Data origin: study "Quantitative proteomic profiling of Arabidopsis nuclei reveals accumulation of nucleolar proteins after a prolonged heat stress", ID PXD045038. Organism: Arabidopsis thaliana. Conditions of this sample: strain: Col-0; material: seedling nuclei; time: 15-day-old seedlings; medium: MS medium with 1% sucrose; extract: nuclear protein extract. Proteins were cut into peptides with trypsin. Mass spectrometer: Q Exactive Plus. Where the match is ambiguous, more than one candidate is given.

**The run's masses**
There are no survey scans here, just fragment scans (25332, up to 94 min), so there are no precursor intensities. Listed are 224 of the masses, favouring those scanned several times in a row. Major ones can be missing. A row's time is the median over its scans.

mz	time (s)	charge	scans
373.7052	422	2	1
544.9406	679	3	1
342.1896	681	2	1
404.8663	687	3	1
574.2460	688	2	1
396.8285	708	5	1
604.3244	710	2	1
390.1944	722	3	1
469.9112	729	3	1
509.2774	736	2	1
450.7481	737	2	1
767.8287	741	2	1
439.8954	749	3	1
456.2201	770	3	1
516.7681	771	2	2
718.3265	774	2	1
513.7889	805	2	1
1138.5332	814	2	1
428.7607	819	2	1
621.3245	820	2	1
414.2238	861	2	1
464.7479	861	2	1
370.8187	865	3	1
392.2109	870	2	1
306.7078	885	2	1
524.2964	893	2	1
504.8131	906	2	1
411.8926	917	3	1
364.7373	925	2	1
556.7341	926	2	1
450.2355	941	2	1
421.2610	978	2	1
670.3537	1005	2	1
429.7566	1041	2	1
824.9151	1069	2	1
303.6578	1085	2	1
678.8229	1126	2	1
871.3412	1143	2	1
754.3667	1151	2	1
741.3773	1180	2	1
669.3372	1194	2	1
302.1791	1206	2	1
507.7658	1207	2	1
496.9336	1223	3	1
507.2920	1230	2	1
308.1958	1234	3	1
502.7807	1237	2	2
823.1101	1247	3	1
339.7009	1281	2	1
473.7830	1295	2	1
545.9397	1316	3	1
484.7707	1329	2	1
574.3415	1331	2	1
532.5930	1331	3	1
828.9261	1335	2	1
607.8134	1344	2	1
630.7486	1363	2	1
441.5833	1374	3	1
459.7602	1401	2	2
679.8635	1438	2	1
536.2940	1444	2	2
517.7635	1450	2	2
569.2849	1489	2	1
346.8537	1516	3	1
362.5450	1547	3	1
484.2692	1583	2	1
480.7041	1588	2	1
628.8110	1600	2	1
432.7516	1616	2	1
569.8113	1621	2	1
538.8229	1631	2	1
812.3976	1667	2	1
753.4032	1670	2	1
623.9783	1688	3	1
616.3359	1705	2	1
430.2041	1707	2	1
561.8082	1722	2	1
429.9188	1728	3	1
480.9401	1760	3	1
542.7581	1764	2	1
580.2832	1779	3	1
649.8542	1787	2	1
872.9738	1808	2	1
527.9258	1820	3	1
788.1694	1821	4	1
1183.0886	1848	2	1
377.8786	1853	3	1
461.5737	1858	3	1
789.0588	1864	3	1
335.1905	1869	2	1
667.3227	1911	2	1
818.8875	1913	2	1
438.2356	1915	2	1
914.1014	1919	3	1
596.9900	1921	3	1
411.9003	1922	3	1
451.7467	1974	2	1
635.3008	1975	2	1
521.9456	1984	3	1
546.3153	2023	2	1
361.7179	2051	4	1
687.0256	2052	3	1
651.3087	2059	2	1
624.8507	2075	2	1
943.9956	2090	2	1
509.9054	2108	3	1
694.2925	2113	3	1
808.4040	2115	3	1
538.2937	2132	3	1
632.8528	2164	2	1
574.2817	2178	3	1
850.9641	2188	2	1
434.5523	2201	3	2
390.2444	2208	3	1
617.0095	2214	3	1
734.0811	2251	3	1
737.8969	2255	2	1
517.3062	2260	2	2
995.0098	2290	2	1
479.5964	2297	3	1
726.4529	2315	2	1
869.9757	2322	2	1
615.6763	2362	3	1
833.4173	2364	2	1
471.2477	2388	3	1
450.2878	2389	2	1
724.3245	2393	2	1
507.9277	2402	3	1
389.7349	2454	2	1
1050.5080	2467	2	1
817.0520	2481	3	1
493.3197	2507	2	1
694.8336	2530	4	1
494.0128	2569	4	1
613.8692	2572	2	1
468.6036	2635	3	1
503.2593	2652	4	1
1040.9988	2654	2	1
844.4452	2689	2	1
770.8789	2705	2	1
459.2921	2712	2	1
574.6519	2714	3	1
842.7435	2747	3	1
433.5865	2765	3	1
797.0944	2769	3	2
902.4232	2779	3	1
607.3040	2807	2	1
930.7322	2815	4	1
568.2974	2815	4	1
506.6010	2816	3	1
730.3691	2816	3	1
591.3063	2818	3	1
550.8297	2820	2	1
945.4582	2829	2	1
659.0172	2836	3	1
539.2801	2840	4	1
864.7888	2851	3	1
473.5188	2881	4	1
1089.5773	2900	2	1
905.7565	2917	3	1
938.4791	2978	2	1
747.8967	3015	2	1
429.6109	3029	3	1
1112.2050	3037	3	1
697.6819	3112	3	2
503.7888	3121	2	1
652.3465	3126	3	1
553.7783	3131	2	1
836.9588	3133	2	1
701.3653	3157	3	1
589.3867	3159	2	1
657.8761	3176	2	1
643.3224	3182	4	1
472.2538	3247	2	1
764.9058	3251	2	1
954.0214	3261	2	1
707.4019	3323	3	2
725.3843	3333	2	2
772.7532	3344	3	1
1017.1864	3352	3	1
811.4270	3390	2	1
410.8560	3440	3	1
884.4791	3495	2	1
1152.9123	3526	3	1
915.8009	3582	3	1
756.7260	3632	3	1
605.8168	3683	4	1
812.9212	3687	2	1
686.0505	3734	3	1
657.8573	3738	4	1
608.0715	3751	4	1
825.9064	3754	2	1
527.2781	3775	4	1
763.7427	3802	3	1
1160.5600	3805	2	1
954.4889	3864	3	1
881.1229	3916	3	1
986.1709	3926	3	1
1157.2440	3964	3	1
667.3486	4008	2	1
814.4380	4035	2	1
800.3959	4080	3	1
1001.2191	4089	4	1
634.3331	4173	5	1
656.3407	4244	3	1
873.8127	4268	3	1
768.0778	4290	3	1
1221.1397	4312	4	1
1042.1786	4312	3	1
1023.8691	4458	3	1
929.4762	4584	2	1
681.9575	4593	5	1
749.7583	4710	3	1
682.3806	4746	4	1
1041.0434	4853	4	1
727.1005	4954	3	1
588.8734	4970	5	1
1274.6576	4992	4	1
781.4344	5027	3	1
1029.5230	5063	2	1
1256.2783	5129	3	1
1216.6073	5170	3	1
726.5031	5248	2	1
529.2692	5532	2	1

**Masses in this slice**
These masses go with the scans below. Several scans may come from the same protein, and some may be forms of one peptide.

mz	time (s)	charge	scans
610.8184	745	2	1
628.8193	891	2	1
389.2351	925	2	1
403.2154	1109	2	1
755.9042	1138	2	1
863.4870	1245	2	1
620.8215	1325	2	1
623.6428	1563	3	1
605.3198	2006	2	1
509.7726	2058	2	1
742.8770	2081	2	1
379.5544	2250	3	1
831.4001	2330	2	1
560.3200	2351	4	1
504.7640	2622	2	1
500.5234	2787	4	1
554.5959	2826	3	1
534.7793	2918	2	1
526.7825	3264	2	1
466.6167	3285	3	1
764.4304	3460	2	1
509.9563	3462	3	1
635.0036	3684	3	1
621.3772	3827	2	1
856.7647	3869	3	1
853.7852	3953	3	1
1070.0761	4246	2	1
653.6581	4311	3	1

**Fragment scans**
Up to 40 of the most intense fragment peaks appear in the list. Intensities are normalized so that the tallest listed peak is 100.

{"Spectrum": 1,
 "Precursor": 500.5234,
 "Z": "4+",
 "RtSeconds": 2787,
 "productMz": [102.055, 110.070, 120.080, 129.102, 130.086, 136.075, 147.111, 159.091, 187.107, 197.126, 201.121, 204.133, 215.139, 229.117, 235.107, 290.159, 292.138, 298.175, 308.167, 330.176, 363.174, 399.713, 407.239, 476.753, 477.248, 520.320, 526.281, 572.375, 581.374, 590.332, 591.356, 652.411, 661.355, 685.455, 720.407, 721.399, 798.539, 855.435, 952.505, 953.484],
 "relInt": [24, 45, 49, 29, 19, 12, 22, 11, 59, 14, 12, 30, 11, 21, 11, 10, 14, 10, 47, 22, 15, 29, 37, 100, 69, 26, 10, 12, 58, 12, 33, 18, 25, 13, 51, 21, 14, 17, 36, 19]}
Marked peaks: 147.111 y1; 204.133 y2; 477.248 y4; 590.332 y5; 661.355 y6; 399.713 y7²⁺; 855.435 y8; 952.505 y9; 476.753 y9²⁺; 526.281 y10²⁺; 308.167 b3; 407.239 b4; 520.320 b5; 591.356 b6; 720.407 b7; 129.102 y1-H2O; 130.086 y1-NH3; 187.107 y2-NH3; 290.159 b3-H2O; 197.126 int VP; 201.121 int LS; 229.117 int ID; 292.138 int PGH; 363.174 int PGHA; 102.055 immonium E; 110.070 immonium H; 159.091 immonium W
ID: GIHVLAEIDVPGHALSWGK, probability 0.99

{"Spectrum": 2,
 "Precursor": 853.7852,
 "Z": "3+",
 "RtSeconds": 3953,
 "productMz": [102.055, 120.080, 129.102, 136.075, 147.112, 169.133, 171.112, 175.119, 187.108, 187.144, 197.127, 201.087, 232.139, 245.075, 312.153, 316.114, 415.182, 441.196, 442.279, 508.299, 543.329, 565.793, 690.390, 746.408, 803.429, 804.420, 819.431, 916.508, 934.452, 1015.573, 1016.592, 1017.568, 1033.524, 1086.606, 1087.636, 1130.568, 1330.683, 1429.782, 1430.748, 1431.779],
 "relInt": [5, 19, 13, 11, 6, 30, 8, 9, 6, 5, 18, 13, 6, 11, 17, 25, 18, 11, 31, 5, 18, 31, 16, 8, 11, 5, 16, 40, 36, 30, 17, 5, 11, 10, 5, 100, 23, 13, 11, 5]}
Marked peaks: 175.119 y1; 232.139 y2; 442.279 y4; 543.329 y5; 690.390 y6; 819.431 y7; 934.452 y8; 1033.524 y9; 1130.568 y10; 565.793 y10²⁺; 746.408 b6; 803.429 b7; 916.508 b8; 1015.573 b9; 508.299 b9²⁺; 1086.606 b10; 1330.683 b12; 1429.782 b13; 804.420 b15-H2O²⁺; 169.133 int VP-CO; 171.112 int LG; 197.127 int VP; 201.087 int AE; 245.075 int DE; 312.153 int DVP; 316.114 int AED; 415.182 int DELG; 441.196 int EDVP; 102.055 immonium E; 120.080 immonium F
ID: KLFDELGIVAEDVPVDEFTPLGR, probability 0.99

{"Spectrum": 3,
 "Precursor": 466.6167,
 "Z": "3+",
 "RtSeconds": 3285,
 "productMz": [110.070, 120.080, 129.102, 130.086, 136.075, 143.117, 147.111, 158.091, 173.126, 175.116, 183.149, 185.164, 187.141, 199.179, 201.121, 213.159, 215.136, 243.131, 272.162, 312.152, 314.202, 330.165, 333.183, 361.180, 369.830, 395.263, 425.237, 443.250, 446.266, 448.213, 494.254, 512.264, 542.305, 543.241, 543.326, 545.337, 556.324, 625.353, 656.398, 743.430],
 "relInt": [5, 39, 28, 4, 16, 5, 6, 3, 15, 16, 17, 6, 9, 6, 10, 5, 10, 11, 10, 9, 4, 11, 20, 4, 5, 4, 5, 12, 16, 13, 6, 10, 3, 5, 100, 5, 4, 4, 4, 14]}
Marked peaks: 175.116 y1; 333.183 y3; 446.266 y4; 272.162 y5²⁺; 656.398 y6; 743.430 y7; 243.131 b2; 330.165 b3; 443.250 b4; 556.324 b5; 158.091 y1-NH3; 312.152 b3-H2O; 425.237 b4-H2O; 215.136 a2; 173.126 int SI-CO; 185.164 int LV-CO; 201.121 int SI; 213.159 int LV; 314.202 int SIL
ID: IESILVSLPLSAR, probability 0.99

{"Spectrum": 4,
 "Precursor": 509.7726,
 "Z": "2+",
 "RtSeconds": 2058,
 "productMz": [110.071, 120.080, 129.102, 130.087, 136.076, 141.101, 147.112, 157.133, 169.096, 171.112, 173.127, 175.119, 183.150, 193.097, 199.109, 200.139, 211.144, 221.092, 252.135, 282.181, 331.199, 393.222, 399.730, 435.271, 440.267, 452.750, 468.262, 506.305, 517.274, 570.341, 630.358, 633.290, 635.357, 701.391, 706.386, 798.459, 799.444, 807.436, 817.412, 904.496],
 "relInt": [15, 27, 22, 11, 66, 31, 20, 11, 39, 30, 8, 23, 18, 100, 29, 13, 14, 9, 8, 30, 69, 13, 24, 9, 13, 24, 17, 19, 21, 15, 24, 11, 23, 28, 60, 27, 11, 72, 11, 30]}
Marked peaks: 147.112 y1; 331.199 y3; 517.274 y4; 630.358 y5; 701.391 y6; 798.459 y7; 399.730 y7²⁺; 221.092 b2; 129.102 y1-H2O; 130.087 y1-NH3; 193.097 a2; 282.181 int PAL; 468.262 int PALW; 136.076 immonium Y
ID: GYPALWPSK, probability 0.99

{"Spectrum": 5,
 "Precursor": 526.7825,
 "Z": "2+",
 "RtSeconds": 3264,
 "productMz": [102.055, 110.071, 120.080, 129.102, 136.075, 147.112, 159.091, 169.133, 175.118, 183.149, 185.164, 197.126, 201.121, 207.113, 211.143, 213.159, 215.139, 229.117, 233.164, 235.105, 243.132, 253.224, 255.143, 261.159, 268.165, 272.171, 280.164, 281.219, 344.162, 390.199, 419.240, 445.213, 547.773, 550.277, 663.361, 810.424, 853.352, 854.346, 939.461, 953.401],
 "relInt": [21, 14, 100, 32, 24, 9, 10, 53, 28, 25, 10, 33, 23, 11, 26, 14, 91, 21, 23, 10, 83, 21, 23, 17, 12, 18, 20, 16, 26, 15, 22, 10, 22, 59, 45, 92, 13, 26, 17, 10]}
Marked peaks: 175.118 y1; 272.171 y2; 419.240 y3; 550.277 y4; 663.361 y5; 810.424 y6; 939.461 y7; 243.132 b2; 390.199 b3; 255.143 y2-NH3; 215.139 a2; 233.164 int FL-CO; 261.159 int FL; 102.055 immonium E; 120.080 immonium F
ID: LEFLMFPR, probability 0.98

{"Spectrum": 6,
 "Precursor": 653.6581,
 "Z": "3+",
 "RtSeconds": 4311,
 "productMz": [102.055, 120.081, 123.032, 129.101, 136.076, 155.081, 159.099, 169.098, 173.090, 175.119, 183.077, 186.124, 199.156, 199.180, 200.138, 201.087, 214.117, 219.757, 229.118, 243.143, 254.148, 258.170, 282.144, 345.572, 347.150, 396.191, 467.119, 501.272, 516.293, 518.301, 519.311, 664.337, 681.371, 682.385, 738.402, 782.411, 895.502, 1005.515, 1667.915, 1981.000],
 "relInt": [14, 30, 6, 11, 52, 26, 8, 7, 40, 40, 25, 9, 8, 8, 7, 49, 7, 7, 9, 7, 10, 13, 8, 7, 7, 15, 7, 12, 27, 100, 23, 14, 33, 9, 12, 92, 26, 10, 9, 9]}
Marked peaks: no assignments
ID: unassigned

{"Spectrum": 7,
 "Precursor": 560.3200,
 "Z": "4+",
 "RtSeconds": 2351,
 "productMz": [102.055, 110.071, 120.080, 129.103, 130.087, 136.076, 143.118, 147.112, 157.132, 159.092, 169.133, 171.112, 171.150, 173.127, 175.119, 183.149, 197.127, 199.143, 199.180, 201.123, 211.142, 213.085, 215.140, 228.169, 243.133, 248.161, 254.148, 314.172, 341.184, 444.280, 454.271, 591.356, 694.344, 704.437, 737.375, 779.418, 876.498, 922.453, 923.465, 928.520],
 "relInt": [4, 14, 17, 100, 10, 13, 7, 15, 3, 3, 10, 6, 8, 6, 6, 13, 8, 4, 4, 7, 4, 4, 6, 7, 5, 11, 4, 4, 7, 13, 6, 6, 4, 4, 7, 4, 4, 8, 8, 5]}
Marked peaks: 147.112 y1; 248.161 y2; 444.280 y4; 591.356 y5; 704.437 y6; 928.520 y8; 779.418 y14²⁺; 228.169 b2; 129.103 y1-H2O; 130.087 y1-NH3; 211.142 b2-NH3; 341.184 int PDK; 110.071 immonium H; 120.080 immonium F
ID: KVPDKLLDQSSVSHLFPVTK, probability 0.90

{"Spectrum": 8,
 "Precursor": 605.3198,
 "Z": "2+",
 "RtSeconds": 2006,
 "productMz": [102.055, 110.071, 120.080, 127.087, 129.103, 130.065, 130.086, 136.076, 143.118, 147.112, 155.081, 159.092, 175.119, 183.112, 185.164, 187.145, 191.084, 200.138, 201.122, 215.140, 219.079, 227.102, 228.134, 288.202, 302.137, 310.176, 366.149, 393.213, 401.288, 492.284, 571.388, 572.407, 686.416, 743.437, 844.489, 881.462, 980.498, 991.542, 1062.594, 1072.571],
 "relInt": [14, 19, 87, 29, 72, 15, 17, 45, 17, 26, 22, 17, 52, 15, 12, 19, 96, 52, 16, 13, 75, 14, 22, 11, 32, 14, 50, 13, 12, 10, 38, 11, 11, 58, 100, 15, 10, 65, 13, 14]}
Marked peaks: 175.119 y1; 288.202 y2; 401.288 y3; 571.388 y5; 686.416 y6; 743.437 y7; 844.489 y8; 991.542 y9; 1062.594 y10; 219.079 b2; 366.149 b3; 155.081 b2-CH4SO; 191.084 a2; 120.080 immonium F
ID: M[Oxidation]AFTGDAVLIR, probability 0.99

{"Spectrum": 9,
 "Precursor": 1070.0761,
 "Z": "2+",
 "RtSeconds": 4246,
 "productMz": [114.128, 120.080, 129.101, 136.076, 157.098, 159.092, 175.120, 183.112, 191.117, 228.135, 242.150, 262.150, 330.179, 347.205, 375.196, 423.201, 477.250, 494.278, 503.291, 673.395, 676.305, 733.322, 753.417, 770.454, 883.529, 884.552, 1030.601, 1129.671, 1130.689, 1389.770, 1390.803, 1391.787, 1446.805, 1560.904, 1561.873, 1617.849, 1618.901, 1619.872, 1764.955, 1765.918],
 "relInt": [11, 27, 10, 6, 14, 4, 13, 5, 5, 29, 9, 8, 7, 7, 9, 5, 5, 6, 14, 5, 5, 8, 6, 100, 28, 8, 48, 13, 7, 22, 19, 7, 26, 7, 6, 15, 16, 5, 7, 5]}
Marked peaks: 175.120 y1; 262.150 y2; 503.291 y4; 673.395 y6; 770.454 y7; 883.529 y8; 1030.601 y9; 1129.671 y10; 1389.770 y12; 1446.805 y13; 1617.849 y15; 1764.955 y16; 157.098 b2; 228.135 b3; 375.196 b4; 753.417 y7-NH3; 676.305 b7-NH3; 733.322 b8-NH3; 129.101 a2; 347.205 a4; 242.150 int IQ; 423.201 int AFFG; 120.080 immonium F; 136.076 immonium Y
ID: GVAFFGNGPYVFLPGIQISR, probability 0.99

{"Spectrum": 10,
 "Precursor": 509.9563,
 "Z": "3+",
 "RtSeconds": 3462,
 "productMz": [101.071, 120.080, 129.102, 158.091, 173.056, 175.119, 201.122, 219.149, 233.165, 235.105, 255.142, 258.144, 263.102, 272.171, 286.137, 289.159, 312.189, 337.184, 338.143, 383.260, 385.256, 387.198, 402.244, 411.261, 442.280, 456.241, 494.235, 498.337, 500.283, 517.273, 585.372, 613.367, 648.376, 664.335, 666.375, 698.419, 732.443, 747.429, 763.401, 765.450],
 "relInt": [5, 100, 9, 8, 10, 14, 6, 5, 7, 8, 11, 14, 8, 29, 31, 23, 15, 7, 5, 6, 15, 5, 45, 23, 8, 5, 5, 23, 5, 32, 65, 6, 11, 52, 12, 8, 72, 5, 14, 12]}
Marked peaks: 175.119 y1; 289.159 y3; 402.244 y4; 517.273 y5; 664.335 y6; 763.401 y7; 312.189 b3; 411.261 b4; 666.375 b7; 765.450 b8; 158.091 y1-NH3; 648.376 b7-H2O; 747.429 b8-H2O; 383.260 a4; 235.105 int FD-CO; 258.144 int ASV; 263.102 int FD; 120.080 immonium F
ID: TPLVPASVVFDLGGR, probability 0.99
Likely co-fragmented peptide: DGLFSLLPR [z=2] - 173.056 b2; 272.171 y2; 286.137 b3; 385.256 y3; 498.337 y4; 585.372 y5

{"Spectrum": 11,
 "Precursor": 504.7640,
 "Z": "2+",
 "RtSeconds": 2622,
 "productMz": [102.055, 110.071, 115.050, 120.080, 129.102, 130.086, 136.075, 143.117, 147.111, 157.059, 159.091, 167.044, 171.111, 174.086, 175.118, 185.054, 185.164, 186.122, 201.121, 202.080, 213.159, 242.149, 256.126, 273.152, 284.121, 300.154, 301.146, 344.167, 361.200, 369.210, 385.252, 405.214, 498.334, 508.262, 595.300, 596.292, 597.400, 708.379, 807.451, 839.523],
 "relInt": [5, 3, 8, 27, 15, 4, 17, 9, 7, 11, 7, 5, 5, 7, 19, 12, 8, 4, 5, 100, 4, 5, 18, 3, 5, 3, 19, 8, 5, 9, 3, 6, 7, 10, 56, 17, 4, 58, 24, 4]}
Marked peaks: 175.118 y1; 361.200 y2; 508.262 y3; 595.300 y4; 708.379 y5; 807.451 y6; 202.080 b2; 301.146 b3; 344.167 y2-NH3; 185.054 b2-NH3; 284.121 b3-NH3; 174.086 a2; 273.152 a3; 185.164 int VL-CO; 201.121 int LS; 213.159 int VL; 120.080 immonium F; 159.091 immonium W
ID: SNVLSFWR, probability 0.90

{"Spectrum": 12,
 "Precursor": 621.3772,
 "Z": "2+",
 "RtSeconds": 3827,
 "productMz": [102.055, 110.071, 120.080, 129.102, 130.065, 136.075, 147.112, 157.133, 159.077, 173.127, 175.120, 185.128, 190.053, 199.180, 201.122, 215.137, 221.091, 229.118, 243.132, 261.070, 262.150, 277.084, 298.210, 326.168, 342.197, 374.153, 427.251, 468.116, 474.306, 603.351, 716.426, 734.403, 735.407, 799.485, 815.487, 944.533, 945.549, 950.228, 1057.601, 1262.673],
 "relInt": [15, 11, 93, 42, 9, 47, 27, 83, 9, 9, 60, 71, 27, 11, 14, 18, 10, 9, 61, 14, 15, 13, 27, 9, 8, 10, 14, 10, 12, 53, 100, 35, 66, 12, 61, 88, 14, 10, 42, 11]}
Marked peaks: 175.120 y1; 262.150 y2; 474.306 y4; 603.351 y5; 716.426 y6; 815.487 y7; 944.533 y8; 1057.601 y9; 185.128 b2; 298.210 b3; 427.251 b4; 157.133 a2; 173.127 int LS-CO; 201.122 int LS; 215.137 int IE-CO; 229.118 int EV; 243.132 int IE; 102.055 immonium E
ID: ALIEVLEVLSR, probability 0.99

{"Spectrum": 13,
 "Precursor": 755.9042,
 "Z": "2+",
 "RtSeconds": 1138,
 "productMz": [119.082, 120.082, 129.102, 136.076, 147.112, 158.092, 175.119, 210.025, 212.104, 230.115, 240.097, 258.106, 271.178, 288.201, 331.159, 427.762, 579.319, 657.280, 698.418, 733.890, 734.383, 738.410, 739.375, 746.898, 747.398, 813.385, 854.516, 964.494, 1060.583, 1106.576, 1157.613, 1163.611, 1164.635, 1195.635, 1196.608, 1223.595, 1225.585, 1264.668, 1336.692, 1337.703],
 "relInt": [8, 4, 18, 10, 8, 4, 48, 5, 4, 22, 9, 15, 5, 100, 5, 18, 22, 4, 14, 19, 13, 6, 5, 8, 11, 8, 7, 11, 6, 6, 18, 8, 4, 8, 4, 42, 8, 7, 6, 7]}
Marked peaks: 175.119 y1; 288.201 y2; 698.418 y6; 854.516 y7; 427.762 y7²⁺; 230.115 b2; 331.159 b3; 657.280 b7; 813.385 b8; 1223.595 b12; 1336.692 b13; 158.092 y1-NH3; 271.178 y2-NH3; 1106.576 y10-NH3; 1163.611 y11-NH3; 1264.668 y12-NH3; 212.104 b2-H2O; 746.898 precursor-H2O²⁺; 747.398 precursor-NH3²⁺; 1337.703 b13+i
ID: TQTGPGDRPLAEIR, probability 0.90

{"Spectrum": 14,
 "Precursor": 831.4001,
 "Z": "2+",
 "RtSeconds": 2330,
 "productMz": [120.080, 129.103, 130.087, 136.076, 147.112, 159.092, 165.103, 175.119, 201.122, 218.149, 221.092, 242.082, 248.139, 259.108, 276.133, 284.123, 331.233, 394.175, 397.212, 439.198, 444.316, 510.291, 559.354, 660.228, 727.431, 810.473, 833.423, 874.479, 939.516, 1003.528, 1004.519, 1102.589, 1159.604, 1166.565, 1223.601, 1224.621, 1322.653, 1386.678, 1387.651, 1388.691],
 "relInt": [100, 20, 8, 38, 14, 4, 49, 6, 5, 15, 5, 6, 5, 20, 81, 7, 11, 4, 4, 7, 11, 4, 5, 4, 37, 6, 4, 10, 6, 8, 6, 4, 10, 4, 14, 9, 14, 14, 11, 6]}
Marked peaks: 147.112 y1; 218.149 y2; 331.233 y3; 444.316 y4; 559.354 y5; 727.431 y7; 874.479 y8; 1003.528 y9; 1166.565 y10; 1223.601 y11; 1386.678 y12; 276.133 b2; 439.198 b3; 129.103 y1-H2O; 130.087 y1-NH3; 201.122 y2-NH3; 810.473 y8-CH4SO; 939.516 y9-CH4SO; 1159.604 y11-CH4SO; 1322.653 y12-CH4SO; 259.108 b2-NH3; 248.139 a2; 221.092 int YG; 284.123 int PAD; 510.291 int PADIL; 120.080 immonium F; 136.076 immonium Y
ID: FQYGYEM[Oxidation]PADILAK, probability 0.99

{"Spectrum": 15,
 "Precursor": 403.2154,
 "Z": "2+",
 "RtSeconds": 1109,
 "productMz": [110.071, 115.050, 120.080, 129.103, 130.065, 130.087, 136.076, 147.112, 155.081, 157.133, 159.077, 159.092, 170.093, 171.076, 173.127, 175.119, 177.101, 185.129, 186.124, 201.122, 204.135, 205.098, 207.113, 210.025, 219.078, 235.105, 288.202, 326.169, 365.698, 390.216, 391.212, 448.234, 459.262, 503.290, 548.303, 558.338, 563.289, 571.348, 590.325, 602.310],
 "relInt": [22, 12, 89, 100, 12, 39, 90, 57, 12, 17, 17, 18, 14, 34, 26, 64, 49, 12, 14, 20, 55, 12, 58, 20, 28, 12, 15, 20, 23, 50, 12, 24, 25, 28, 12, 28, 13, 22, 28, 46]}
Marked peaks: 147.112 y1; 204.135 y2; 390.216 y3; 503.290 y4; 590.325 y5; 115.050 b2; 129.103 y1-H2O; 130.087 y1-NH3; 186.124 y2-H2O; 365.698 y7-H2O²⁺; 159.092 immonium W
ID: GGTSIWGK, probability 0.99

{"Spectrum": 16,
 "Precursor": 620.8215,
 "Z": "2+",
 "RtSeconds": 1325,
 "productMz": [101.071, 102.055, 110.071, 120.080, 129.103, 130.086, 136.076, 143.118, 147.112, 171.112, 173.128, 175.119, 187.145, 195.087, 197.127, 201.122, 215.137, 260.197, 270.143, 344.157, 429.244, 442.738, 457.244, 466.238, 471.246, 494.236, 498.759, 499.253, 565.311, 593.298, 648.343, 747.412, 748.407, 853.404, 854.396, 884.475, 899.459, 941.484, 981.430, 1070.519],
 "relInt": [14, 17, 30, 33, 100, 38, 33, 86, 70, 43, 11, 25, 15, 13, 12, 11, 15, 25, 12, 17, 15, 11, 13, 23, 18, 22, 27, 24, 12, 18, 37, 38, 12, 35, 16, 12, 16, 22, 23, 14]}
Marked peaks: 147.112 y1; 260.197 y2; 648.343 y5; 747.412 y6; 884.475 y7; 442.738 y7²⁺; 941.484 y8; 471.246 y8²⁺; 1070.519 y9; 171.112 b2; 494.236 b5; 593.298 b6; 853.404 b8; 981.430 b9; 129.103 y1-H2O; 130.086 y1-NH3; 143.118 a2; 466.238 a5; 565.311 a6; 195.087 int GH; 101.071 immonium Q; 102.055 immonium E; 110.071 immonium H
ID: GLEGHVMEQLK, probability 0.99

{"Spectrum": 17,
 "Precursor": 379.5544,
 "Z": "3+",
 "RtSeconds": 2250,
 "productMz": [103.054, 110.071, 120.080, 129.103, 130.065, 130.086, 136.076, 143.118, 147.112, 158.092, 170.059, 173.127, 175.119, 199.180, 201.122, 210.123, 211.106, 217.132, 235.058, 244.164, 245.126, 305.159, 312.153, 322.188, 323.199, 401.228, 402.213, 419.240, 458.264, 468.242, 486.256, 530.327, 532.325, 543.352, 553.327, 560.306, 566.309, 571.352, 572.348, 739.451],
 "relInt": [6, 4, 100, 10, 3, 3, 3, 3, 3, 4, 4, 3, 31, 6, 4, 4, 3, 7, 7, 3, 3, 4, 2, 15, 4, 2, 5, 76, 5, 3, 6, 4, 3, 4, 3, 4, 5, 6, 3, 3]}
Marked peaks: 175.119 y1; 322.188 y2; 419.240 y3; 210.123 y3²⁺; 566.309 y4; 458.264 b4; 571.352 b5; 158.092 y1-NH3; 305.159 y2-NH3; 401.228 y3-H2O; 402.213 y3-NH3; 543.352 a5; 173.127 int SL-CO; 201.122 int SL; 217.132 int FP-CO; 245.126 int FP; 120.080 immonium F
ID: LKESLFPFR, probability 0.99

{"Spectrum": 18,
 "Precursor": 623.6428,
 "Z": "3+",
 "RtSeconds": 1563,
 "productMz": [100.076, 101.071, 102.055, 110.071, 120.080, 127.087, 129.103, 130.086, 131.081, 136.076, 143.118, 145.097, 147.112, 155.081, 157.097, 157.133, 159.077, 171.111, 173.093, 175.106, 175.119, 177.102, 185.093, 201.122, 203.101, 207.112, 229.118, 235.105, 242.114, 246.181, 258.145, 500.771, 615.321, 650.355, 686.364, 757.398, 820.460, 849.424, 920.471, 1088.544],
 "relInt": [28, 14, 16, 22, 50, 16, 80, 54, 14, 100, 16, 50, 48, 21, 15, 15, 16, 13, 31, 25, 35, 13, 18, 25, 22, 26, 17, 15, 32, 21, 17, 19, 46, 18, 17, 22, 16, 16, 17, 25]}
Marked peaks: 147.112 y1; 650.355 y5; 820.460 y7; 173.093 b2; 129.103 y1-H2O; 130.086 y1-NH3; 258.145 y2-H2O; 155.081 b2-H2O; 242.114 b3-H2O; 145.097 a2; 101.071 immonium Q; 102.055 immonium E; 120.080 immonium F
ID: ATSAGM[Oxidation]KEQEAVNFLEK, probability 0.90

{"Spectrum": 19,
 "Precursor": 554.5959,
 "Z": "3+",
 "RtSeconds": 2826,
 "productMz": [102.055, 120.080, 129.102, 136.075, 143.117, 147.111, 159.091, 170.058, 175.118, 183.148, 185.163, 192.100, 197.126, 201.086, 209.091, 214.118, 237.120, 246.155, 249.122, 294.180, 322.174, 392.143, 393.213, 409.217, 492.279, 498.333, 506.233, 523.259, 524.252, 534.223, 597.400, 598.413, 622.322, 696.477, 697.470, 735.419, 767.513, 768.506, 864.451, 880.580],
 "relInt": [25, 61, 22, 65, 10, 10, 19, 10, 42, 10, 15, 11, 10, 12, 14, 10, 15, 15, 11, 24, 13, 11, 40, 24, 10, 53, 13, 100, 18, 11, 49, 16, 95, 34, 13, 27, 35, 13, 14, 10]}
Marked peaks: 175.118 y1; 246.155 y2; 409.217 y3; 523.259 y4; 622.322 y5; 864.451 y7; 506.233 y4-NH3; 237.120 a2; 201.086 int AE; 214.118 int VN; 249.122 int TF; 392.143 int FED; 102.055 immonium E; 120.080 immonium F; 136.075 immonium Y
ID: YTFEDAAEIVNYAR, probability 0.99

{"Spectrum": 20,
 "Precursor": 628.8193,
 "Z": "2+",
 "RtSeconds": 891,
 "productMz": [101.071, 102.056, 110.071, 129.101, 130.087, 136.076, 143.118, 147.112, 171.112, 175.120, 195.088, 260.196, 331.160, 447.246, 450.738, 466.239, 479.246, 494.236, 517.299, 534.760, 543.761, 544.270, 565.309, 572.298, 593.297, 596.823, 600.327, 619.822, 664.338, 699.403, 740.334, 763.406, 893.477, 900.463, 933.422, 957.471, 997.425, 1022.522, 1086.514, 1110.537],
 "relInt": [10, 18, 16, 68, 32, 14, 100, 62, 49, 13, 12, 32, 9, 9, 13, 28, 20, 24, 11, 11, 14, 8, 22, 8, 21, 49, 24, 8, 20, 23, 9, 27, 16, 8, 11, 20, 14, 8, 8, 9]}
Compared with scan 16, this peptide measures about 16.00 Da heavier. Shared peaks include scan 16's b2, b5, b6, y1 and y2. Shifted by that mass, divided by the ion's charge: that scan's b9 to 997.425, y5 to 664.338, y6 to 763.406, y7 to 900.463, y7²⁺ to 450.738.
Marked peaks: 147.112 y1; 260.196 y2; 517.299 y4; 664.338 y5; 763.406 y6; 900.463 y7; 450.738 y7²⁺; 957.471 y8; 479.246 y8²⁺; 1086.514 y9; 543.761 y9²⁺; 171.112 b2; 494.236 b5; 593.297 b6; 740.334 b7; 997.425 b9; 1110.537 b10; 129.101 y1-H2O; 130.087 y1-NH3; 699.403 y6-CH4SO; 893.477 y8-CH4SO; 447.246 y8-CH4SO²⁺; 1022.522 y9-CH4SO; 534.760 y9-H2O²⁺; 143.118 a2; 466.239 a5; 565.309 a6; 596.823 precursor-CH4SO²⁺; 619.822 precursor-H2O²⁺; 195.088 int GH; 101.071 immonium Q; 102.056 immonium E; 110.071 immonium H
ID: GLEGHVM[Oxidation]EQLK, probability 0.99

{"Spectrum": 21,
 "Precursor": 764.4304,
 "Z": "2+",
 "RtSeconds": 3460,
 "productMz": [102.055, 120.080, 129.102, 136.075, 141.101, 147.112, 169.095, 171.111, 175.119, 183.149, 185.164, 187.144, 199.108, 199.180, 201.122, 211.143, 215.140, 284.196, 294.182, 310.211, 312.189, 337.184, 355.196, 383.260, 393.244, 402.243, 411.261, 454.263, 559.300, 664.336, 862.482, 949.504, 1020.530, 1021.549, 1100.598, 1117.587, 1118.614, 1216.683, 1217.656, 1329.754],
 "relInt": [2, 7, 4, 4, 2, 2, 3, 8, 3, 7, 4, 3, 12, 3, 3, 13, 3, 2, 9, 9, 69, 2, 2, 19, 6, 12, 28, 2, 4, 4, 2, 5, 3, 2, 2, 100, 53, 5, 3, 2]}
The same neutral mass as scan 10, in a different charge state and at about the same time. The peaks in common include that scan's b3, b4, y1, y4 and y6.
Marked peaks: 175.119 y1; 402.243 y4; 664.336 y6; 862.482 y8; 949.504 y9; 1020.530 y10; 1117.587 y11; 559.300 y11²⁺; 1216.683 y12; 1329.754 y13; 199.108 b2; 312.189 b3; 411.261 b4; 294.182 b3-H2O; 393.244 b4-H2O; 171.111 a2; 284.196 a3; 383.260 a4; 141.101 int PA-CO; 169.095 int PA; 183.149 int PL-CO; 211.143 int PL; 310.211 int PLV; 355.196 int VPAS; 454.263 int PASVV; 120.080 immonium F
ID: TPLVPASVVFDLGGR, probability 0.99

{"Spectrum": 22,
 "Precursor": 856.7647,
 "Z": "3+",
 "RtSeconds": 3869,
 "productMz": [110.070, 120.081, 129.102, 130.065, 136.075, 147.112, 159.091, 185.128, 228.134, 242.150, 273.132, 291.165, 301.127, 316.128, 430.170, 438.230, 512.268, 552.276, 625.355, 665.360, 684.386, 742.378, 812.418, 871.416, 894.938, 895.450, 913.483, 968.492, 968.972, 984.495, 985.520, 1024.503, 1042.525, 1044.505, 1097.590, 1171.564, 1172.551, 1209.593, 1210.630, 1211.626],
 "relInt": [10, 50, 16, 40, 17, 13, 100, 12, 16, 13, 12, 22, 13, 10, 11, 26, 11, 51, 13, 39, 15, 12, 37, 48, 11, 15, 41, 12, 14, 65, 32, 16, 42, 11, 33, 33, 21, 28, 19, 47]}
Marked peaks: 147.112 y1; 291.165 y3; 438.230 y4; 552.276 y5; 665.360 y6; 812.418 y7; 913.483 y8; 1042.525 y9; 1171.564 y10; 185.128 b2; 742.378 b7; 871.416 b8; 984.495 b9; 1097.590 b10; 1211.626 b11; 129.102 y1-H2O; 895.450 y8-H2O; 1024.503 y9-H2O; 228.134 int IN; 273.132 int NW-CO; 301.127 int NW; 316.128 int WE; 430.170 int NWE; 110.070 immonium H; 120.081 immonium F; 136.075 immonium Y; 159.091 immonium W
ID: IALSHGYEIINWEETFINFGSK, probability 0.99

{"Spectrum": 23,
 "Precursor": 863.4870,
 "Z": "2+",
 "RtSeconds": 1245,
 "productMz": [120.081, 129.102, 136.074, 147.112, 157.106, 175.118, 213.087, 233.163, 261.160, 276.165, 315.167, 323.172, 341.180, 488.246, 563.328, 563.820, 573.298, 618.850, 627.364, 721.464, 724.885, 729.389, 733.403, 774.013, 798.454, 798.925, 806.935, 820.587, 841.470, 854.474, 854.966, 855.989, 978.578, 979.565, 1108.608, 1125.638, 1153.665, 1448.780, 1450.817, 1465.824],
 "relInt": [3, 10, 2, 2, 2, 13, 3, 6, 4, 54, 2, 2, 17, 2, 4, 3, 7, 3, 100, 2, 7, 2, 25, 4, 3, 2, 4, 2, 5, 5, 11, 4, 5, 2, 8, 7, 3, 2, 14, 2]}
Marked peaks: 175.118 y1; 276.165 y2; 573.298 y5; 729.389 y6; 1125.638 y10; 563.328 y10²⁺; 627.364 y11²⁺; 1465.824 y13; 733.403 y13²⁺; 806.935 y14²⁺; 261.160 b2; 1153.665 b10; 1450.817 b13; 157.106 y1-H2O; 1108.608 y10-NH3; 618.850 y11-NH3²⁺; 1448.780 y13-NH3; 724.885 y13-NH3²⁺; 979.565 b9-H2O; 233.163 a2; 854.474 precursor-H2O²⁺; 854.966 precursor-NH3²⁺; 213.087 int PD; 341.180 int PDK; 488.246 int FPDK; 120.081 immonium F
ID: IFPDKPVTVRPAETR, probability 0.99

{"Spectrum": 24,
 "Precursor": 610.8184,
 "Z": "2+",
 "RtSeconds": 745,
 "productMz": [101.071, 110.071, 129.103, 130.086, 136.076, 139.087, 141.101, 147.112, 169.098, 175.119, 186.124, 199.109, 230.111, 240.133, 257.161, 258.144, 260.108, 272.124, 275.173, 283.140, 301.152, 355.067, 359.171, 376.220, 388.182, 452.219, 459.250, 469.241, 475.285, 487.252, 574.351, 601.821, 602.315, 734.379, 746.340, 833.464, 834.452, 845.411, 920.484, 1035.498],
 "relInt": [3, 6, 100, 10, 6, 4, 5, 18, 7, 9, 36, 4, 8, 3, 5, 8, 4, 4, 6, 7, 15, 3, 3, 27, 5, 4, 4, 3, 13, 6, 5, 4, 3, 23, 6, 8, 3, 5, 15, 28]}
Marked peaks: 147.112 y1; 275.173 y2; 376.220 y3; 475.285 y4; 574.351 y5; 734.379 y6; 833.464 y7; 920.484 y8; 1035.498 y9; 186.124 b2; 301.152 b3; 388.182 b4; 487.252 b5; 746.340 b7; 845.411 b8; 129.103 y1-H2O; 130.086 y1-NH3; 257.161 y2-H2O; 258.144 y2-NH3; 169.098 b2-NH3; 283.140 b3-H2O; 469.241 b5-H2O; 601.821 precursor-H2O²⁺; 602.315 precursor-NH3²⁺; 230.111 int TQ; 359.171 int VC[Carbamidomethyl]V; 101.071 immonium Q
ID: GKDSVC[Carbamidomethyl]VVTQK, probability 0.99

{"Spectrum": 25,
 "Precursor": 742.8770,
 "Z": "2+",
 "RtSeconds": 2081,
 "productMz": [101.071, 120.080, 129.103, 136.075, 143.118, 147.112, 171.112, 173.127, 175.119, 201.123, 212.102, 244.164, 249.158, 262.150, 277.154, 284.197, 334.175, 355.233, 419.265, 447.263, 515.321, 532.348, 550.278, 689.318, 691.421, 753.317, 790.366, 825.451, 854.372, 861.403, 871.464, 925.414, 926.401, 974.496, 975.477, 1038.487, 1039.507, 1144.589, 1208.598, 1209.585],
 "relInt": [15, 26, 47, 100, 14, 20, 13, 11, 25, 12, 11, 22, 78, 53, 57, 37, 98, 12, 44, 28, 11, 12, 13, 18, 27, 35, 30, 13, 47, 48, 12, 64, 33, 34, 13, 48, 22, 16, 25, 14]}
Marked peaks: 175.119 y1; 262.150 y2; 753.317 y7; 854.372 y8; 925.414 y9; 1038.487 y10; 1208.598 y12; 277.154 b2; 334.175 b3; 447.263 b4; 689.318 y7-CH4SO; 790.366 y8-CH4SO; 861.403 y9-CH4SO; 974.496 y10-CH4SO; 1144.589 y12-CH4SO; 249.158 a2; 419.265 a4; 143.118 int LG-CO; 171.112 int LG; 284.197 int LGL; 355.233 int GLLA; 136.075 immonium Y
ID: YLGLLATGM[Oxidation]TADSR, probability 0.99

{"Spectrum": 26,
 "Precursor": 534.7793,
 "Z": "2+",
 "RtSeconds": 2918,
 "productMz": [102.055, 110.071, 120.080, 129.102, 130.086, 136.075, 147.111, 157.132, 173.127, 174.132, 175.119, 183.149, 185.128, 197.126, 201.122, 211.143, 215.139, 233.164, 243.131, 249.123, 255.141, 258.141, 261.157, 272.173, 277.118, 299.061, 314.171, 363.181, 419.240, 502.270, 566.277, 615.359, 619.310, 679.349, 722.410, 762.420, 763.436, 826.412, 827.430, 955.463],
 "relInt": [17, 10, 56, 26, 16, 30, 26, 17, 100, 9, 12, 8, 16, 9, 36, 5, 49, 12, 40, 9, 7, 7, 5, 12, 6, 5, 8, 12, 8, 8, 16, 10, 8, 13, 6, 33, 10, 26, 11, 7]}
Against scan 5, the neutral mass is about 15.99 Da heavier. The peaks in common include that scan's b2, y1, y2 and y3. Shifted by that mass: that scan's y4 to 566.277, y5 to 679.349, y6 to 826.412, y7 to 955.463.
Marked peaks: 175.119 y1; 272.173 y2; 419.240 y3; 566.277 y4; 679.349 y5; 826.412 y6; 955.463 y7; 243.131 b2; 255.141 y2-NH3; 615.359 y5-CH4SO; 215.139 a2; 102.055 immonium E; 120.080 immonium F
ID: LEFLM[Oxidation]FPR, probability 0.98

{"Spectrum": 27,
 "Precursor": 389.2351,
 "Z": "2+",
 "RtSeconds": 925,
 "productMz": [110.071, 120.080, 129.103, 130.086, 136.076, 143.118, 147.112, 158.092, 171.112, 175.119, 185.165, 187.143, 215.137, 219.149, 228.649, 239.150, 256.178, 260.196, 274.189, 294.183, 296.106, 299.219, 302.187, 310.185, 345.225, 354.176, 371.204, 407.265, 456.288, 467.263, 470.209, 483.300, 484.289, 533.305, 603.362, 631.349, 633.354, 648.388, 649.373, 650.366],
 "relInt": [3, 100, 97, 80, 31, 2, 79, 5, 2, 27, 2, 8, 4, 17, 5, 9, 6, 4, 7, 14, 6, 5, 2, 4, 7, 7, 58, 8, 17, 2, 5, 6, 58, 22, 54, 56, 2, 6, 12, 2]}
Marked peaks: 147.112 y1; 294.183 y2; 407.265 y3; 649.373 y6; 371.204 b4; 484.289 b5; 631.349 b6; 129.103 y1-H2O; 130.086 y1-NH3; 239.150 b3-H2O; 354.176 b4-NH3; 467.263 b5-NH3; 603.362 a6; 120.080 immonium F
ID: KGANLFK, probability 0.98

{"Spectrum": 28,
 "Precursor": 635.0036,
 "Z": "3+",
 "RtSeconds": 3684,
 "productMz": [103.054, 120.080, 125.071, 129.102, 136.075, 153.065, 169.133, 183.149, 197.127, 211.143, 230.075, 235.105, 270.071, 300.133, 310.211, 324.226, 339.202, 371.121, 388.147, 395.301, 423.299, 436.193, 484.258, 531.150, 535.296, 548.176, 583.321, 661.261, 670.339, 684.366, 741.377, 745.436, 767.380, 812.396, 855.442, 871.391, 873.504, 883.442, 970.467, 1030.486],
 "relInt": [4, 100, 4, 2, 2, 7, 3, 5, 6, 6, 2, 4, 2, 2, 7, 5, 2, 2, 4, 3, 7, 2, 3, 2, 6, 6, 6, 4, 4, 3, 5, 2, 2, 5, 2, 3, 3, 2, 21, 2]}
Marked peaks: 670.339 y5; 741.377 y6; 812.396 y7; 883.442 y8; 535.296 b5; 745.436 b7; 873.504 b8; 183.149 int LP-CO; 211.143 int LP; 324.226 int LPL; 339.202 int PLQ; 120.080 immonium F
ID: HNIGLPLQFAAAFSFNR, probability 0.90

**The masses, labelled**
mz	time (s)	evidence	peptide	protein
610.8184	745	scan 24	GKDSVC[Carbamidomethyl]VVTQK	PAA2 (or a close relative)
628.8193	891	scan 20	GLEGHVM[Oxidation]EQLK	MLP328 (or a close relative)
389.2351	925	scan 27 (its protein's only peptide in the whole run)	KGANLFK	CC-1 (rests on one peptide)
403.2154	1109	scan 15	GGTSIWGK	CYP18-1
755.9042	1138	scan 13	TQTGPGDRPLAEIR	CYP18-1
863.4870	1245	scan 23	IFPDKPVTVRPAETR	rpl16
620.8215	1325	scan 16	GLEGHVMEQLK	MLP328 (or a close relative)
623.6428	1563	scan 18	ATSAGM[Oxidation]KEQEAVNFLEK	PAA2 (or a close relative)
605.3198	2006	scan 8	M[Oxidation]AFTGDAVLIR	GLY3
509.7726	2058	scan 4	GYPALWPSK	HEXO3
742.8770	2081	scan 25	YLGLLATGM[Oxidation]TADSR	PAA2
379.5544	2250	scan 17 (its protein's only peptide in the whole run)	LKESLFPFR	Protein YIP (F4K4B8) (rests on one peptide)
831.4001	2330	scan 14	FQYGYEM[Oxidation]PADILAK	PAA2
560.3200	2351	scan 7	KVPDKLLDQSSVSHLFPVTK	PAA2
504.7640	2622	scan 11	SNVLSFWR	At1g29880
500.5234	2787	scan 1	GIHVLAEIDVPGHALSWGK	HEXO3
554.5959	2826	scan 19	YTFEDAAEIVNYAR	HEXO3
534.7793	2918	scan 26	LEFLM[Oxidation]FPR	At1g29880
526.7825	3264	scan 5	LEFLMFPR	At1g29880
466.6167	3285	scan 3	IESILVSLPLSAR	CPX1
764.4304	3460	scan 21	TPLVPASVVFDLGGR	hypothetical protein (A0A7G2DQB0)
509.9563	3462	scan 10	TPLVPASVVFDLGGR	hypothetical protein (A0A7G2DQB0)
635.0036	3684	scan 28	HNIGLPLQFAAAFSFNR	hypothetical protein (A0A7G2DQB0)
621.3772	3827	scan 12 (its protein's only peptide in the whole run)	ALIEVLEVLSR	CALS10 (rests on one peptide)
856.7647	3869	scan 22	IALSHGYEIINWEETFINFGSK	HEXO3
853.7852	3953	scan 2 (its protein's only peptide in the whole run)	KLFDELGIVAEDVPVDEFTPLGR	IPP1 (rests on one peptide)
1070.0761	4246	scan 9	GVAFFGNGPYVFLPGIQISR	hypothetical protein (A0A7G2DQB0)
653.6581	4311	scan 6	unassigned	-

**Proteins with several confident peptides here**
- Scans 1, 4, 19 and 22: 4 peptides of Beta-hexosaminidase 3 (HEXO3, Q8L7S6). These scans cover residues 247-260, 263-290 and 366-387 of its 535 residues.
- Scans 5, 11 and 26: 2 peptides of Glycine--tRNA ligase, mitochondrial 1 (At1g29880, O23627). These scans cover residues 155-162 and 368-375 of its 729 residues.
- Scans 7, 14, 18, 24 and 25: 5 peptides of Proteasome subunit alpha type-6-B (PAA2, O81147). These scans cover residues 44-88, 103-116 and 165-181 of its 246 residues. 2 of the peptides could also come from a close relative.
- Scans 9, 10, 21 and 28: 3 peptides of hypothetical protein (AT9943_LOCUS201, A0A7G2DQB0). These scans cover residues 53-67, 183-199 and 210-229 of its 434 residues.
- Scans 13 and 15: 2 peptides of Peptidyl-prolyl cis-trans isomerase CYP18-1 (CYP18-1, Q9LPC7). These scans cover residues 62-69 and 134-147 of its 160 residues.